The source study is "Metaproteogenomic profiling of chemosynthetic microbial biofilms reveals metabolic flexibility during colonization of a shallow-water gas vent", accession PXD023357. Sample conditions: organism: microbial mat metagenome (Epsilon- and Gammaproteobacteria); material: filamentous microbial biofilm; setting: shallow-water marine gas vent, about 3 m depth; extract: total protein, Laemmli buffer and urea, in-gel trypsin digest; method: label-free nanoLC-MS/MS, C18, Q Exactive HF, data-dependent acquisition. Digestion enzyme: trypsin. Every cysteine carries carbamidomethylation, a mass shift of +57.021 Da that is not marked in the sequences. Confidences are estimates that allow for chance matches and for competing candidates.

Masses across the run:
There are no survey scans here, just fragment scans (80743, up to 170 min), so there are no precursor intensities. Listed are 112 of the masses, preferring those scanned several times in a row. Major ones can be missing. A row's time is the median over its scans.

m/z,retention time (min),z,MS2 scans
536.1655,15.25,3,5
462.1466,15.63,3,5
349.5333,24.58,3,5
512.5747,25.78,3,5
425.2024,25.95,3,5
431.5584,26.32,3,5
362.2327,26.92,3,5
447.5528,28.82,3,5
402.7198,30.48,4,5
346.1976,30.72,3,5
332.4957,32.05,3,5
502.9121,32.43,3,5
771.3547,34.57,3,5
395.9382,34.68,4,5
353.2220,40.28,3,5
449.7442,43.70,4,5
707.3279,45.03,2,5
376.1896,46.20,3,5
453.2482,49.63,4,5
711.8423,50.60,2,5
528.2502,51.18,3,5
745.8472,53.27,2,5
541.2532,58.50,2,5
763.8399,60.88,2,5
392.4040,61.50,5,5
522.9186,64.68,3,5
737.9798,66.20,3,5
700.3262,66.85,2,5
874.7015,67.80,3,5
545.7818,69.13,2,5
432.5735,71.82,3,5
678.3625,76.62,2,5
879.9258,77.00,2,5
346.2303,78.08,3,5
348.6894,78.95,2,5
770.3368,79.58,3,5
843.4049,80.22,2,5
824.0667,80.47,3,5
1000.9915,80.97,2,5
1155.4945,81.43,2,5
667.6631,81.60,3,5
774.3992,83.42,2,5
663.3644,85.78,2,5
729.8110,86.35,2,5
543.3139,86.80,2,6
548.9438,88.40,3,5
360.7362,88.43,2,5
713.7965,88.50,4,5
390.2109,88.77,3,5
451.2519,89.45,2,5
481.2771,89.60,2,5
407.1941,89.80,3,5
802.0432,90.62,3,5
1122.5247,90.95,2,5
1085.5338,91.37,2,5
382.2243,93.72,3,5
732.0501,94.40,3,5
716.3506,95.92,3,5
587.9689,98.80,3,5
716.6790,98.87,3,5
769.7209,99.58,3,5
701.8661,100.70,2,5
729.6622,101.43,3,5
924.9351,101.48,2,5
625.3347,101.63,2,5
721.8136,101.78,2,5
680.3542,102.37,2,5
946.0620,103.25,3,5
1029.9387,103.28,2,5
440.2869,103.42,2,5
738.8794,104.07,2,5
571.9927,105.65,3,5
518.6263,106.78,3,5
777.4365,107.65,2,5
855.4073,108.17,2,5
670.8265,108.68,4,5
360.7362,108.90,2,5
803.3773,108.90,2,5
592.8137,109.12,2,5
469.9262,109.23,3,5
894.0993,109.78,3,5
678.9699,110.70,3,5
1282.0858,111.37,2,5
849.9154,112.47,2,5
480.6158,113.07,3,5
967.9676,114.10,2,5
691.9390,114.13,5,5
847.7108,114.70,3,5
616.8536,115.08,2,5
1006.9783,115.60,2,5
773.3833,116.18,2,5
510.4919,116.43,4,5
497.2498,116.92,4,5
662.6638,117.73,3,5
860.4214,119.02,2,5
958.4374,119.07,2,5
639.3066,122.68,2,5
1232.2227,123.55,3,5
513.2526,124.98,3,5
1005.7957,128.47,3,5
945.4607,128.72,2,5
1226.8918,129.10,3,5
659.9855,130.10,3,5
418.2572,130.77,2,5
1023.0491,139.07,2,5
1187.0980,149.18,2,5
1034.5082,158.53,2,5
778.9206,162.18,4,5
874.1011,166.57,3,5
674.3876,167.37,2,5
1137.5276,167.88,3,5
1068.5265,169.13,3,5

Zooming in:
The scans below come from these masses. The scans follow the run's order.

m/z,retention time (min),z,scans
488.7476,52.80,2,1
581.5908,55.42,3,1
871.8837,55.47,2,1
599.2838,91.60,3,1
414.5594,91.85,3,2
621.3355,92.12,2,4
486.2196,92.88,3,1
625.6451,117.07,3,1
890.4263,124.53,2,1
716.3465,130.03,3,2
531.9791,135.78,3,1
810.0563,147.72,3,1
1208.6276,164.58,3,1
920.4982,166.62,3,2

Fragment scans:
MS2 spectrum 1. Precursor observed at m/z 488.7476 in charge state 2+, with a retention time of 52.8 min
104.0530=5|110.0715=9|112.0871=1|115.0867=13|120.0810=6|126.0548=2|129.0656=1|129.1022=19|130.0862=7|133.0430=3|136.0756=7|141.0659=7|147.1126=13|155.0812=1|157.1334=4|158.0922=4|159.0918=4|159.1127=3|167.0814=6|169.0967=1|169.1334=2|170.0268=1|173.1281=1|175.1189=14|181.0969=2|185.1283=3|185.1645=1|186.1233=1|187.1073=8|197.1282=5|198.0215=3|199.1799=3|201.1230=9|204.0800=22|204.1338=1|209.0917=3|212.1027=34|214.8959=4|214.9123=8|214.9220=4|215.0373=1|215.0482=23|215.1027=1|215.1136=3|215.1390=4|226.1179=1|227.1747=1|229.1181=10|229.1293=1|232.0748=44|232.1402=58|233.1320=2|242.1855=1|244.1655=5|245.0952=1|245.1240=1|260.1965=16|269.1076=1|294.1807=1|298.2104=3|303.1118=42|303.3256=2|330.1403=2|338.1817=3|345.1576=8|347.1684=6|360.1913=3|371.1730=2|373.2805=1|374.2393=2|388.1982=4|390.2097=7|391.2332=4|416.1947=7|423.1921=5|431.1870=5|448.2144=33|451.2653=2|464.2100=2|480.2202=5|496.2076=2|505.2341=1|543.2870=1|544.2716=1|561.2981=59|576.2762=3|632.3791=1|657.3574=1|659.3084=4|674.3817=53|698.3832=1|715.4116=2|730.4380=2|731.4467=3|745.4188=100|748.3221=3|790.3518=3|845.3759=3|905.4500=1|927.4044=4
Top candidate: ACALLTDGR
Conf.: 75%
Not ruled out: ACALITDGR - 25%
Identified fragments for the leading candidate: imm R-NH3 = 112.0871, imm C(cam) = 133.0430, internal AL-CO = 157.1334, y1-NH3 = 158.0922, y1 = 175.1189, internal AL = 185.1283, internal LT-H2O = 197.1282, internal LL-CO = 199.1799, a2 = 204.0800, y2-NH3 = 215.1136, internal LT = 215.1390, internal LL = 227.1747, b2 = 232.0748, y2 = 232.1402, internal ALL = 298.2104, b3 = 303.1118, y3-NH3 = 330.1403, internal CAL = 345.1576, y3 = 347.1684, a4 = 388.1982, b4 = 416.1947, y4-NH3 = 431.1870, y4 = 448.2144, y5-H2O = 543.2870, y5-NH3 = 544.2716, y5 = 561.2981, y6-NH3 = 657.3574, y6 = 674.3817, y7 = 745.4188, y8 = 905.4500

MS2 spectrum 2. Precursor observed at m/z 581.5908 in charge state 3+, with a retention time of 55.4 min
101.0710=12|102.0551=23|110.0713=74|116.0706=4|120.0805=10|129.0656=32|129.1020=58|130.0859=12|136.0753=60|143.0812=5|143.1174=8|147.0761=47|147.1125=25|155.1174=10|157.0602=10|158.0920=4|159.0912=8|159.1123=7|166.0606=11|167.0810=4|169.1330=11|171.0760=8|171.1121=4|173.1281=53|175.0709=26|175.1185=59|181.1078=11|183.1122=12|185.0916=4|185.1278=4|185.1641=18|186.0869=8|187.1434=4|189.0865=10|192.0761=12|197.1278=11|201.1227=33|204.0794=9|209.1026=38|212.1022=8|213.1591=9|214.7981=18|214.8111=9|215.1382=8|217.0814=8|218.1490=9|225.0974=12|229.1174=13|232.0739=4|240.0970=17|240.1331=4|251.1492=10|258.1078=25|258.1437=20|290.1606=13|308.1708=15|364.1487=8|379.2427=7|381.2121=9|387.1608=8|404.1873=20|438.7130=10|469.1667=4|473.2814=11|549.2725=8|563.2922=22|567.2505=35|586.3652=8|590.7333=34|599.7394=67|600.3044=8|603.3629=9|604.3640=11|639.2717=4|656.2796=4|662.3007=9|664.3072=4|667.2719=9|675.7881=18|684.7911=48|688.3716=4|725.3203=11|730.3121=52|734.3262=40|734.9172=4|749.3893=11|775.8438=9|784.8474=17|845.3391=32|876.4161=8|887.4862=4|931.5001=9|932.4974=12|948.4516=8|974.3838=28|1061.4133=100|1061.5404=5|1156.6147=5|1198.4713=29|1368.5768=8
Top candidate: SSTVGLHSEDYYNDR
Conf.: 99%
Not ruled out: none found
Identified fragments: imm E = 102.0551, imm H = 110.0713, imm Y = 136.0753, internal GL-CO = 143.1174, a2 = 147.0761, b2-H2O = 157.0602, y1-NH3 = 158.0920, internal ST-H2O = 171.0760, internal GL = 171.1121, internal TV-CO = 173.1281, b2 = 175.0709, y1 = 175.1185, internal TV-H2O = 183.1122, internal ST = 189.0865, internal TV = 201.1227, internal SE = 217.0814, internal HS = 225.0974, internal TVG-H2O = 240.1331, internal LH = 251.1492, b3-H2O = 258.1078, internal TVG = 258.1437, internal GLH = 308.1708, y3-NH3 = 387.1608, y3 = 404.1873, internal HSED = 469.1667, y4 = 567.2505, y9-H2O(2+) = 590.7333, y9(2+) = 599.7394, y10(2+) = 656.2796, y11-H2O(2+) = 675.7881, y11(2+) = 684.7911, y12-H2O(2+) = 725.3203, y5 = 730.3121, y12(2+) = 734.3262, y13-H2O(2+) = 775.8438, y13(2+) = 784.8474, y6 = 845.3391, y7 = 974.3838, y8 = 1061.4133, y9 = 1198.4713, y11 = 1368.5768

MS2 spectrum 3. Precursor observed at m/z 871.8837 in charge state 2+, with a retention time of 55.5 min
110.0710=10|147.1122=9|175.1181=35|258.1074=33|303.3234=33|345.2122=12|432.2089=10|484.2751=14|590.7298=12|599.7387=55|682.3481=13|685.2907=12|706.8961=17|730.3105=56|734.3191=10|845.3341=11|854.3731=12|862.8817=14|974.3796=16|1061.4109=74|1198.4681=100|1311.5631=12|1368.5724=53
Same neutral mass as scan 2, at another charge and at about the same time. The peaks in common include that scan's y5, y6, y7, y8, y9, y9(2+), y11 and y12(2+).
Top candidate: SSTVGLHSEDYYNDR
Conf.: 99%
Not ruled out: none found
Identified fragments: imm H = 110.0710, y1 = 175.1181, b3-H2O = 258.1074, b5 = 432.2089, y9-H2O(2+) = 590.7298, y9(2+) = 599.7387, b7 = 682.3481, y5 = 730.3105, y12(2+) = 734.3191, y6 = 845.3341, precursor-H2O(2+) = 862.8817, y7 = 974.3796, y8 = 1061.4109, y9 = 1198.4681, y10 = 1311.5631, y11 = 1368.5724

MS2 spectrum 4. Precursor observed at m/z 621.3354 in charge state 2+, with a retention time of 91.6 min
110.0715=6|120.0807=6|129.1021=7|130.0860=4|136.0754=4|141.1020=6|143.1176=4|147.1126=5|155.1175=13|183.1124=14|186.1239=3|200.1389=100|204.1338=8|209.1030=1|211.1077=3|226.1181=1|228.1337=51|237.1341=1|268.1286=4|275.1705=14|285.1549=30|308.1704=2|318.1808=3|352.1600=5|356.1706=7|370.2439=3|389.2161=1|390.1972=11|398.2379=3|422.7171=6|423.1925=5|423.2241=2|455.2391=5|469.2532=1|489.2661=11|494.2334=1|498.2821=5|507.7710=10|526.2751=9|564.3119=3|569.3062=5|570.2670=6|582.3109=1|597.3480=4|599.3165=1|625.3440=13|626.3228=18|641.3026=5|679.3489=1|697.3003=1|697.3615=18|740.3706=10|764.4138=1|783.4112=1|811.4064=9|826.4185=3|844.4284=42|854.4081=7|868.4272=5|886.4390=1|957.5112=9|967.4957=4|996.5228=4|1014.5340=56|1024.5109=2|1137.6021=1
Top candidate: NIGIFAHVDAGK
Conf.: 99%
Not ruled out: none found
Identified fragments: imm H = 110.0715, imm F = 120.0807, y1-H2O = 129.1021, y1-NH3 = 130.0860, y1 = 147.1126, y2-H2O = 186.1239, a2 = 200.1389, y2 = 204.1338, internal AH = 209.1030, b2-NH3 = 211.1077, b2 = 228.1337, internal HV = 237.1341, b3-NH3 = 268.1286, y3 = 275.1705, b3 = 285.1549, internal AHV = 308.1704, internal GIF = 318.1808, internal HVD = 352.1600, internal FAH = 356.1706, a4 = 370.2439, internal GIFA = 389.2161, y4 = 390.1972, b4 = 398.2379, y8(2+) = 422.7171, internal FAHV = 455.2391, internal IFAH = 469.2532, y5 = 489.2661, y10(2+) = 507.7710, y11(2+) = 564.3119, b6-NH3 = 599.3165, y6 = 626.3228, y7-H2O = 679.3489, y7 = 697.3615, y8-H2O = 826.4185, y8 = 844.4284, y9 = 957.5112, b9 = 967.4957, y10-H2O = 996.5228, y10 = 1014.5340

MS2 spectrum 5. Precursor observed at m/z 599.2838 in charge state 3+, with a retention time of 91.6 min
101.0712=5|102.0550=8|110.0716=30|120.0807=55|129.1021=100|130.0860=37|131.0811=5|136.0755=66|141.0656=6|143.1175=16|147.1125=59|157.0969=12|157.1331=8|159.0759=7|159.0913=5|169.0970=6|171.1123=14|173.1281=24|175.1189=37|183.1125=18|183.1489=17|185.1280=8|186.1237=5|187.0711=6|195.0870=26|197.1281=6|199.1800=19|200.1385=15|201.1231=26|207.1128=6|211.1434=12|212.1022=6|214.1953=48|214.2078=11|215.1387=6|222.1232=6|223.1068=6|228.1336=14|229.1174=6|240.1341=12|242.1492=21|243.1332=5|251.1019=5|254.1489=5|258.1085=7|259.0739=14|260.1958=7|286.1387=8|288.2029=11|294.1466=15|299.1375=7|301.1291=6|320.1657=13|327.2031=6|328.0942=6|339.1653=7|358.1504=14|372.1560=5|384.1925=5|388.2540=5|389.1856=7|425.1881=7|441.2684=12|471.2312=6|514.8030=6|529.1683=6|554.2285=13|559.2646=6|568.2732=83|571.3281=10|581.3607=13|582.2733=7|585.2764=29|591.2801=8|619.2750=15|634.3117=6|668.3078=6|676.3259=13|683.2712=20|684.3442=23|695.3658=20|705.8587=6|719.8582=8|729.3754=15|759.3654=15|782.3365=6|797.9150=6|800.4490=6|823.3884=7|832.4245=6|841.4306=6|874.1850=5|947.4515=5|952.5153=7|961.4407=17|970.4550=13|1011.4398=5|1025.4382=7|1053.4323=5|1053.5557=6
Top candidate: GHYLNVTAGTVEEMM[+15.9949]K
Conf.: 95%
Not ruled out: none found
Identified fragments: imm E = 102.0550, imm H = 110.0716, y1-H2O = 129.1021, y1-NH3 = 130.0860, imm Y = 136.0755, y1 = 147.1125, b2 = 195.0870, y2 = 294.1466, internal LNV = 327.2031, b3 = 358.1504, b7-H2O(2+) = 384.1925, y3 = 425.1881, b4 = 471.2312, y4 = 554.2285, b5 = 585.2764, y5-CH4SO = 619.2750, y5 = 683.2712, b6 = 684.3442, y6 = 782.3365, y9-CH4SO = 947.4515, y9 = 1011.4398

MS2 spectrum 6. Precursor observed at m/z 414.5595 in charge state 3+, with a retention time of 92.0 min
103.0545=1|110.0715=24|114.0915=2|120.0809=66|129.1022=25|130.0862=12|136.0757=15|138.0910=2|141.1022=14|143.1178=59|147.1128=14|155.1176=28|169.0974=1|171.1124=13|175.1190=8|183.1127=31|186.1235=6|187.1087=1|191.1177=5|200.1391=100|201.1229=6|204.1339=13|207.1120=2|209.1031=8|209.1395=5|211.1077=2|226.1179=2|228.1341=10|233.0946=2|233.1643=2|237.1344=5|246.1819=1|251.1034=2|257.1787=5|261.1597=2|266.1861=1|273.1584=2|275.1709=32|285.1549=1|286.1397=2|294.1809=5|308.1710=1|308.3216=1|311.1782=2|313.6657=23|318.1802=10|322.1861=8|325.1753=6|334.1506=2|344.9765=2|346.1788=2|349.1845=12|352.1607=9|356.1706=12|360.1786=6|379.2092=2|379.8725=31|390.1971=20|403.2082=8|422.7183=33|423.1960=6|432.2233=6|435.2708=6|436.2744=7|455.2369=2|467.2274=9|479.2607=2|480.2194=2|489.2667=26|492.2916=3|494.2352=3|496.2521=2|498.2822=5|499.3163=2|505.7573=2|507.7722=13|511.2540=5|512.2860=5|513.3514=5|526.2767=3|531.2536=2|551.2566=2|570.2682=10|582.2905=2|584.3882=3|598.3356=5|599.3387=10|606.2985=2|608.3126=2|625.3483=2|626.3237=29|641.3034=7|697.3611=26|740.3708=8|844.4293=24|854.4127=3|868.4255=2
The same neutral mass as scan 4, at another charge and at about the same time. Recurring here: scan 4's y3, y4, y5, y6, y7, y8, y8(2+) and y10(2+).
Top candidate: NIGIFAHVDAGK
Conf.: 99%
Not ruled out: none found
Identified fragments: imm H = 110.0715, imm F = 120.0809, y1-H2O = 129.1022, y1-NH3 = 130.0862, y3(2+) = 138.0910, internal IG-CO = 143.1178, y1 = 147.1128, internal IG = 171.1124, y2-H2O = 186.1235, y2-NH3 = 187.1087, a2 = 200.1391, y2 = 204.1339, internal AH = 209.1031, internal HV-CO = 209.1395, b2-NH3 = 211.1077, b2 = 228.1341, internal IF-CO = 233.1643, internal HV = 237.1344, internal IF = 261.1597, y3 = 275.1709, b3 = 285.1549, internal VDA = 286.1397, internal AHV = 308.1710, y6(2+) = 313.6657, internal GIF = 318.1802, y7(2+) = 349.1845, internal HVD = 352.1607, internal FAH = 356.1706, y4 = 390.1971, y8(2+) = 422.7183, internal AHVD = 423.1960, internal FAHV = 455.2369, y9(2+) = 479.2607, y5 = 489.2667, y10(2+) = 507.7722, b10-NH3(2+) = 511.2540, b6-H2O = 598.3356, y6-H2O = 608.3126, y6 = 626.3237, y7 = 697.3611, y8 = 844.4293

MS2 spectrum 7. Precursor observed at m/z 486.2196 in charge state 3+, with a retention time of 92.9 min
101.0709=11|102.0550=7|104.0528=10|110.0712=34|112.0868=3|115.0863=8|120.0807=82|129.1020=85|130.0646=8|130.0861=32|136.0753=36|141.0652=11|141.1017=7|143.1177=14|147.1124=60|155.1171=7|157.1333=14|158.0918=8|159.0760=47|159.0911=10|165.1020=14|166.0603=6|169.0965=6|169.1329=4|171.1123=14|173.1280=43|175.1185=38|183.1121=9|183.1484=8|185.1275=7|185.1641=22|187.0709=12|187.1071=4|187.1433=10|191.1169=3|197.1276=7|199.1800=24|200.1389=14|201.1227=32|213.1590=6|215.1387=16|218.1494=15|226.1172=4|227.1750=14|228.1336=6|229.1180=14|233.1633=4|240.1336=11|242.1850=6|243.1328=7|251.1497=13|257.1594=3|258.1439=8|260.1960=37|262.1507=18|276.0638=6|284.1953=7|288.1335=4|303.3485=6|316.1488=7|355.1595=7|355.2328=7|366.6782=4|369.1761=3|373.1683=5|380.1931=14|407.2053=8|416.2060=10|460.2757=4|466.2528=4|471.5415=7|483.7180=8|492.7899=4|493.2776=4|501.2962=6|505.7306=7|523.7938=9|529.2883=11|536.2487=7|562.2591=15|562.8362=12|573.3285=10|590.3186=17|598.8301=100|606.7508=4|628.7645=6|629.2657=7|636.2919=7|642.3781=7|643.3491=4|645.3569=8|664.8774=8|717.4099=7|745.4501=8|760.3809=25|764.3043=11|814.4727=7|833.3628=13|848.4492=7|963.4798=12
Top candidate: DAFCDMEKLEAK
Conf.: 99%
Not ruled out: none found
Identified fragments: imm E = 102.0550, imm M = 104.0528, imm F = 120.0807, y1-H2O = 129.1020, y1-NH3 = 130.0861, y1 = 147.1124, a2 = 159.0760, b2 = 187.0709, y2-H2O = 200.1389, y2-NH3 = 201.1227, y2 = 218.1494, y4 = 460.2757, y9(2+) = 562.2591, y6 = 717.4099, y7 = 848.4492, y8 = 963.4798

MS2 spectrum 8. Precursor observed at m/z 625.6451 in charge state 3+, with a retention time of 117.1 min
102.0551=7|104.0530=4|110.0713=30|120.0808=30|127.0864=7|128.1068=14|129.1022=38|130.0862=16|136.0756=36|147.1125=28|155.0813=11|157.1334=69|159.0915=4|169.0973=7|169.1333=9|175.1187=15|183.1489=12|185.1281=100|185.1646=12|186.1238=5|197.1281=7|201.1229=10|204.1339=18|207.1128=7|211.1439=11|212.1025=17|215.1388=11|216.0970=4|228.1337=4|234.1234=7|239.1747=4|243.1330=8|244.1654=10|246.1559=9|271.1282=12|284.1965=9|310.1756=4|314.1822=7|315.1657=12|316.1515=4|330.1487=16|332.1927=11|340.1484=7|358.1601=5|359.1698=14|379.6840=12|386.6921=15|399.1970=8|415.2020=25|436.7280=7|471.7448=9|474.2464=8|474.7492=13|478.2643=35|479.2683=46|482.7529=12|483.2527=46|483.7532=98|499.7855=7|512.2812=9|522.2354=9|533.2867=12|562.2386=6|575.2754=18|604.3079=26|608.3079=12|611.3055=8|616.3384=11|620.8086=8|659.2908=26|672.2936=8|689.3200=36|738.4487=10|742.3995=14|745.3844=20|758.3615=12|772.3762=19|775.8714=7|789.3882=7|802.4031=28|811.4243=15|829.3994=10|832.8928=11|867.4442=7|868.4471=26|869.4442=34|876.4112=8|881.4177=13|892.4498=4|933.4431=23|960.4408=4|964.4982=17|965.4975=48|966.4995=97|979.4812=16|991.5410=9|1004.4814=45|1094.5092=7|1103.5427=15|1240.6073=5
Top candidate: LPNFYHVAMINNEQGK
Conf.: 70%
Not ruled out: IPNFYHVAMINNEQGK - 30%
Identified fragments for the leading candidate: imm E = 102.0551, imm M = 104.0530, imm H = 110.0713, imm F = 120.0808, y1-H2O = 129.1022, y1-NH3 = 130.0862, imm Y = 136.0756, y1 = 147.1125, a2 = 183.1489, y2-H2O = 186.1238, y2 = 204.1339, b2 = 211.1439, y3-H2O = 314.1822, y3-NH3 = 315.1657, y3 = 332.1927, internal PNF = 359.1698, b6(2+) = 386.6921, b8(2+) = 471.7448, internal PNFY = 522.2354, internal NFYH = 562.2386, y5 = 575.2754, y11(2+) = 620.8086, internal PNFYH = 659.2908, y6-NH3 = 672.2936, y6 = 689.3200, internal PNFYHV = 758.3615, b6 = 772.3762, y13(2+) = 775.8714, y7 = 802.4031, y14(2+) = 832.8928, y15(2+) = 881.4177, y8 = 933.4431, y9 = 1004.4814, y10 = 1103.5427, y11 = 1240.6073

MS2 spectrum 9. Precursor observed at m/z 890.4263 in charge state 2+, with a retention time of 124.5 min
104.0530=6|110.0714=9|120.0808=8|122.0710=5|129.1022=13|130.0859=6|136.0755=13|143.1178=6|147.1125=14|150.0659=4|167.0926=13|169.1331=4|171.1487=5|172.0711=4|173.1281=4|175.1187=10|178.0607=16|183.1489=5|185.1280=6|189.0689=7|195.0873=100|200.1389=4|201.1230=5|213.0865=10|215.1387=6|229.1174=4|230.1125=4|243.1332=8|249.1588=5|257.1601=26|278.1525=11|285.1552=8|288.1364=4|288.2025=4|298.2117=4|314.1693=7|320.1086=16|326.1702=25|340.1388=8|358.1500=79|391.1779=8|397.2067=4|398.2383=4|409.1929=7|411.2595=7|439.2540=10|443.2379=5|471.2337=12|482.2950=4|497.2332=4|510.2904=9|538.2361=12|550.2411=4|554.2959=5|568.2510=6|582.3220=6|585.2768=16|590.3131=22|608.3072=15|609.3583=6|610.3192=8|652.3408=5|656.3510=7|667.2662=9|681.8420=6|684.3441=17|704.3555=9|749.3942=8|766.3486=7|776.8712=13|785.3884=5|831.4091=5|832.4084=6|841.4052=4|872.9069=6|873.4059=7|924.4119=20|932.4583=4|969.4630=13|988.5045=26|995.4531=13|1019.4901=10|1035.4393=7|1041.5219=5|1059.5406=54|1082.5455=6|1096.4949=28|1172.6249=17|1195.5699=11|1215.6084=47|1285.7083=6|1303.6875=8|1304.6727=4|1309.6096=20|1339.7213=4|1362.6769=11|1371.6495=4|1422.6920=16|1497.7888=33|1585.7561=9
Relative to scan 5, the neutral mass is about 15.99 Da lighter. Recurring here: scan 5's b2, b3, b4, b5, b6 and y1. Moved by the same mass: that scan's y2 to 278.1525, y3 to 409.1929, y4 to 538.2361, y6 to 766.3486, y9 to 995.4531.
Top candidate: GHYLNVTAGTVEEMMK
Conf.: 99%
Not ruled out: none found
Identified fragments: imm M = 104.0530, imm H = 110.0714, y1-H2O = 129.1022, y1-NH3 = 130.0859, imm Y = 136.0755, y1 = 147.1125, a2 = 167.0926, internal VT-CO = 173.1281, b2 = 195.0873, internal VT = 201.1230, internal VE = 229.1174, internal TAG = 230.1125, y2 = 278.1525, b3-H2O = 340.1388, b3 = 358.1500, y3 = 409.1929, a4 = 443.2379, b4 = 471.2337, y4 = 538.2361, b5-NH3 = 568.2510, b5 = 585.2768, a6 = 656.3510, b6 = 684.3441, y6 = 766.3486, b7 = 785.3884, y8 = 924.4119, y9 = 995.4531, y10 = 1096.4949, y11 = 1195.5699, y12 = 1309.6096, b13 = 1371.6495, y13 = 1422.6920, y14 = 1585.7561

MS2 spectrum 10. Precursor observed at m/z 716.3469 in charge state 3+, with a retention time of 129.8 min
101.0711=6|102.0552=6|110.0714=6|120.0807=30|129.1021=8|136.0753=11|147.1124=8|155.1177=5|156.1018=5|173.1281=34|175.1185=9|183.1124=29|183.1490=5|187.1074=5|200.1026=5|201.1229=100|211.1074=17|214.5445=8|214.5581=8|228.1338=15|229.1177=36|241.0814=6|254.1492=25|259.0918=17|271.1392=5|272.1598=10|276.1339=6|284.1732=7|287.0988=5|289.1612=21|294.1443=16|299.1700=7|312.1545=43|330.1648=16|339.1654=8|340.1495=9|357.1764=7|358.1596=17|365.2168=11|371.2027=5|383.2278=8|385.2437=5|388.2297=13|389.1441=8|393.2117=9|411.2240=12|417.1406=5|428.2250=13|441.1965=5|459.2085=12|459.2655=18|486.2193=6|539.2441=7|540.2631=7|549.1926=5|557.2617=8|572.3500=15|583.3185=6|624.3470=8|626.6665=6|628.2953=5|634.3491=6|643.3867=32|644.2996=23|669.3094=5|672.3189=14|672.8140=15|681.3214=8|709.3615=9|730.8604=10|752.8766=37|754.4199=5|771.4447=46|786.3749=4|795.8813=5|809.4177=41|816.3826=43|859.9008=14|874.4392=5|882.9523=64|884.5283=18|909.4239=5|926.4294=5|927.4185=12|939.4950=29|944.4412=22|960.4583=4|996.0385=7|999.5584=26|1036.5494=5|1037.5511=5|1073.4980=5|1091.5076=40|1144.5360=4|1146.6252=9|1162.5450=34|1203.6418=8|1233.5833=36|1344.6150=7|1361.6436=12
Top candidate: no reliable match

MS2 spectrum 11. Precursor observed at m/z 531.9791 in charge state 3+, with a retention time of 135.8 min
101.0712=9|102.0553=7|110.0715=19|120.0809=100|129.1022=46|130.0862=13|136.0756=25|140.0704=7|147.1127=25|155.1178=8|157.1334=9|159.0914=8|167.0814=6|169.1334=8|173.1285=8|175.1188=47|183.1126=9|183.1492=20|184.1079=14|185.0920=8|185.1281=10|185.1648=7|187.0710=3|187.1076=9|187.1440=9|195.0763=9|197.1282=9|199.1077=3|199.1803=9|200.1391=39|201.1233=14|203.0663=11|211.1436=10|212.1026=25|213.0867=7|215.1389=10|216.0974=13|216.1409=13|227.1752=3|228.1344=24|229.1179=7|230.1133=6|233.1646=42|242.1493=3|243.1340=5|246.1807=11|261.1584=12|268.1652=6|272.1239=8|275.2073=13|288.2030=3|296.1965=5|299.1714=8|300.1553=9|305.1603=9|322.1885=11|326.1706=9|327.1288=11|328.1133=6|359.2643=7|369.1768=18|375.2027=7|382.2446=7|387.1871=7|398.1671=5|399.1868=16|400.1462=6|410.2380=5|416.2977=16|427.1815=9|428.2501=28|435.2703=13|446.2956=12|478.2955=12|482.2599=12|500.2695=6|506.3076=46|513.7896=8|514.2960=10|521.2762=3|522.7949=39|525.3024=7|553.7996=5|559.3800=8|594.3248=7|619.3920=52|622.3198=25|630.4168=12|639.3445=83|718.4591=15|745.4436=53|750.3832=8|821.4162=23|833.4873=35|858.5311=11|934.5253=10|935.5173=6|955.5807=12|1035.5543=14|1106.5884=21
Top candidate: KIADPNPLDALSIVK
Conf.: 98%
Not ruled out: none found
Identified fragments: y1-H2O = 129.1022, y1-NH3 = 130.0862, y1 = 147.1127, y4-NH3(2+) = 215.1389, y2 = 246.1807, b3-NH3 = 296.1965, internal IAD = 300.1553, internal PLD = 326.1706, internal DPN = 327.1288, y3 = 359.2643, internal DALS = 387.1871, internal ADPN = 398.1671, b4-H2O = 410.2380, b4 = 428.2501, y4 = 446.2956, y9(2+) = 478.2955, b5 = 525.3024, y5 = 559.3800, b6-NH3 = 622.3198, y6 = 630.4168, b6 = 639.3445, y7 = 745.4436, y8 = 858.5311, y9 = 955.5807, b10 = 1035.5543

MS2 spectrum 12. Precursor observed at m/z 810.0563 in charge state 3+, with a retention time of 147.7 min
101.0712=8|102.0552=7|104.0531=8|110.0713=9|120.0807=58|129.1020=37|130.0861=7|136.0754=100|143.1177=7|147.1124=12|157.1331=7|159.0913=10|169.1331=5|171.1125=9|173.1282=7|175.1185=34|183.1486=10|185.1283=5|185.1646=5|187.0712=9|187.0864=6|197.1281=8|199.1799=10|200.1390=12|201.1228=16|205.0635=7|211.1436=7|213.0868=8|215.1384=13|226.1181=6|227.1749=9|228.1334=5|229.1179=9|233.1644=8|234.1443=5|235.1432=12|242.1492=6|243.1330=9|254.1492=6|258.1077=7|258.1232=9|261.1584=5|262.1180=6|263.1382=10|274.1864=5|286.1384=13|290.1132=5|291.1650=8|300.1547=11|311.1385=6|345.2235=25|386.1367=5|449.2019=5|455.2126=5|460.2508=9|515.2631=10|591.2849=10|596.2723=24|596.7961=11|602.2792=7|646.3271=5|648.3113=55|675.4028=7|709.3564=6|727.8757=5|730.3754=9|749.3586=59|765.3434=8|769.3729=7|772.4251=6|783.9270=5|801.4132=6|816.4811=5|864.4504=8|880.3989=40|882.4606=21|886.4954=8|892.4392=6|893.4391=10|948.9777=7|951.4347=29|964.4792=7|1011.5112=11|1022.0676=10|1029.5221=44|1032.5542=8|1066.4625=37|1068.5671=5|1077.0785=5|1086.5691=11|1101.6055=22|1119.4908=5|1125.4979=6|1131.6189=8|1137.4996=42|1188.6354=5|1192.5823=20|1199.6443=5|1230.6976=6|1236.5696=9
Top candidate: KVANP[+15.9949]NELFYVADAMTGMDAVR
Conf.: 70%
Not ruled out: none found
Identified fragments: imm E = 102.0552, imm M = 104.0531, imm F = 120.0807, imm Y = 136.0754, internal VA-CO = 143.1177, internal VA = 171.1125, y1 = 175.1185, internal AD = 187.0712, b2-NH3 = 211.1436, internal EL-CO = 215.1384, internal LF-CO = 233.1644, internal YV-CO = 235.1432, internal EL = 243.1330, internal ADA = 258.1077, internal LF = 261.1584, internal YV = 263.1382, y2 = 274.1864, internal VAD = 286.1384, internal MTG = 290.1132, internal FY = 311.1385, y3 = 345.2235, internal YVAD = 449.2019, y4 = 460.2508, b9(2+) = 515.2631, y5 = 591.2849, b10(2+) = 596.7961, b11(2+) = 646.3271, y6 = 648.3113, y7 = 749.3586, y14-NH3(2+) = 765.3434, b7 = 769.3729, b8-H2O = 864.4504, y8 = 880.3989, b8 = 882.4606, y9 = 951.4347, b9-H2O = 1011.5112, b9 = 1029.5221, y10 = 1066.4625, y11-H2O = 1119.4908, y11 = 1137.4996, b10 = 1192.5823, y12 = 1236.5696

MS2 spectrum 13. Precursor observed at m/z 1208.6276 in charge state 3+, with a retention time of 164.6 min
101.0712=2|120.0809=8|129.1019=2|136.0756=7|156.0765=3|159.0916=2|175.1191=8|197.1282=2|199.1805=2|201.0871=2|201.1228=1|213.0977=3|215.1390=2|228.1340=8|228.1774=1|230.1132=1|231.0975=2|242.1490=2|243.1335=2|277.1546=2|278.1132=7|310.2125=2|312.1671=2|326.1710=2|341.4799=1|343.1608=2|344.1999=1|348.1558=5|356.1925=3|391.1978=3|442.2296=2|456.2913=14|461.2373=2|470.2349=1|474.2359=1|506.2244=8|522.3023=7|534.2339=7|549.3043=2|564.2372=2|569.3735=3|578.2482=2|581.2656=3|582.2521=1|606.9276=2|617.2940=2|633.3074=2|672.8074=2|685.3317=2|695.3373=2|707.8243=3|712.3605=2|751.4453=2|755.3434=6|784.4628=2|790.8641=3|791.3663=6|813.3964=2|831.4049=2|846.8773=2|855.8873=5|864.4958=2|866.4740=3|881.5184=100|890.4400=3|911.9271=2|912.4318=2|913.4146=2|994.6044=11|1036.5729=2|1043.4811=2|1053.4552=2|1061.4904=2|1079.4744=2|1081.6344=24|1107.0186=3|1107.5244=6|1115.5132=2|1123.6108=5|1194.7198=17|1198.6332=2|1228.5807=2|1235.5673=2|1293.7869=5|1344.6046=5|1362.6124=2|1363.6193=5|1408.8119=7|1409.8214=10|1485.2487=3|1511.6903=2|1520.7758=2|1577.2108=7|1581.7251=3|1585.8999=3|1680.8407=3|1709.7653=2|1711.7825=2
Top candidate: LAGM[+15.9949]TGTAQTEATEFAEIYSLEVLSIPTNLPIAR
Conf.: 90%
Not ruled out: none found
Identified fragments: imm Q = 101.0712, imm F = 120.0809, imm Y = 136.0756, y1 = 175.1191, internal EA = 201.0871, internal SL = 201.1228, internal EI-CO = 215.1390, internal NL = 228.1340, internal QT = 230.1132, internal TE = 231.0975, b3 = 242.1490, internal EI = 243.1335, internal IY = 277.1546, internal EFA = 348.1558, y4 = 456.2913, internal FAEI = 461.2373, y5 = 569.3735, y7 = 784.4628, y8-NH3 = 864.4958, y8 = 881.5184, y9 = 994.6044, y10 = 1081.6344, y20(2+) = 1123.6108, y11 = 1194.7198, y12 = 1293.7869

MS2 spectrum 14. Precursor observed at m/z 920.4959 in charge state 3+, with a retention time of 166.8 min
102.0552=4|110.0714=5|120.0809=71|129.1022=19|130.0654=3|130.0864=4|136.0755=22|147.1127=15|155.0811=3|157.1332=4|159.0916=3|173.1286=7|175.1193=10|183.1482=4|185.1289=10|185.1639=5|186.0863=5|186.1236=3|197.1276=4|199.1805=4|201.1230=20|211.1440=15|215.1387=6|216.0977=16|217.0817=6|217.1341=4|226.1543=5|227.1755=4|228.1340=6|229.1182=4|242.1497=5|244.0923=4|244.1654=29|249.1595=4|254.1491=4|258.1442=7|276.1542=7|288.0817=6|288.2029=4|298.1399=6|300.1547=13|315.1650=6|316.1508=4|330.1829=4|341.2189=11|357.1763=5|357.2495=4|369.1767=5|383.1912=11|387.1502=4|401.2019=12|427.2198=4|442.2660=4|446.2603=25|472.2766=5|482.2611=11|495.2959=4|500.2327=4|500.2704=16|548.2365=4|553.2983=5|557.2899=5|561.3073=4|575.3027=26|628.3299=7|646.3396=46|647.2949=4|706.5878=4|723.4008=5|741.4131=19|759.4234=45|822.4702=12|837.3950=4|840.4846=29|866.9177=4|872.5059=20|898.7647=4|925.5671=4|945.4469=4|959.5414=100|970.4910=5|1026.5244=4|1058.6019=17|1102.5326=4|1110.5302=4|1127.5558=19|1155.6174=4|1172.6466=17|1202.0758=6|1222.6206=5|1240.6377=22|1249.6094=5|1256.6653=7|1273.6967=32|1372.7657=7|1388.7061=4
Top candidate: LADTVQLVGDDLFVTNVSILAEGIEK
Conf.: 99%
Not ruled out: none found
Identified fragments: imm E = 102.0552, imm F = 120.0809, y1-H2O = 129.1022, y1-NH3 = 130.0864, y1 = 147.1127, a2 = 157.1332, internal TV-CO = 173.1286, b2 = 185.1289, internal IL-CO = 199.1805, internal TV = 201.1230, internal TN = 216.0977, internal DT = 217.0817, internal IL = 227.1755, internal VQ = 228.1340, internal DL = 229.1182, internal QL = 242.1497, y2-H2O = 258.1442, y2 = 276.1542, internal GDD = 288.0817, internal DTV-H2O = 298.1399, b3 = 300.1547, internal VTN = 315.1650, internal DTV = 316.1508, internal VQL = 341.2189, b4-H2O = 383.1912, internal VGDD = 387.1502, b4 = 401.2019, internal TVQL = 442.2660, y4 = 446.2603, a5 = 472.2766, b5-H2O = 482.2611, b5 = 500.2704, y5-H2O = 557.2899, y5 = 575.3027, b6 = 628.3299, y6 = 646.3396, b7-H2O = 723.4008, b7 = 741.4131, y7 = 759.4234, b8-H2O = 822.4702, b8 = 840.4846, y8 = 872.5059, y9 = 959.5414, y10 = 1058.6019, b11-NH3 = 1110.5302, b11 = 1127.5558, y11-NH3 = 1155.6174, y11 = 1172.6466, b12-H2O = 1222.6206, b12 = 1240.6377, y12-NH3 = 1256.6653, y12 = 1273.6967, y13 = 1372.7657

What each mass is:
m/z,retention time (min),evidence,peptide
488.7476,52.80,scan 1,ACALLTDGR (I or L uncertain)
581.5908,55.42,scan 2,SSTVGLHSEDYYNDR
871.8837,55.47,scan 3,SSTVGLHSEDYYNDR
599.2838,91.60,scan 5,GHYLNVTAGTVEEMM[+15.9949]K
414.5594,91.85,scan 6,NIGIFAHVDAGK
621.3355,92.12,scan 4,NIGIFAHVDAGK
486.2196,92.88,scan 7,DAFCDMEKLEAK
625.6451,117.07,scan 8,LPNFYHVAMINNEQGK (I or L uncertain)
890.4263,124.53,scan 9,GHYLNVTAGTVEEMMK
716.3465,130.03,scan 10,no label
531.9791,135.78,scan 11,KIADPNPLDALSIVK
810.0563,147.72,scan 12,KVANP[+15.9949]NELFYVADAMTGMDAVR (uncertain)
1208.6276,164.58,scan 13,LAGM[+15.9949]TGTAQTEATEFAEIYSLEVLSIPTNLPIAR
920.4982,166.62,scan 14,LADTVQLVGDDLFVTNVSILAEGIEK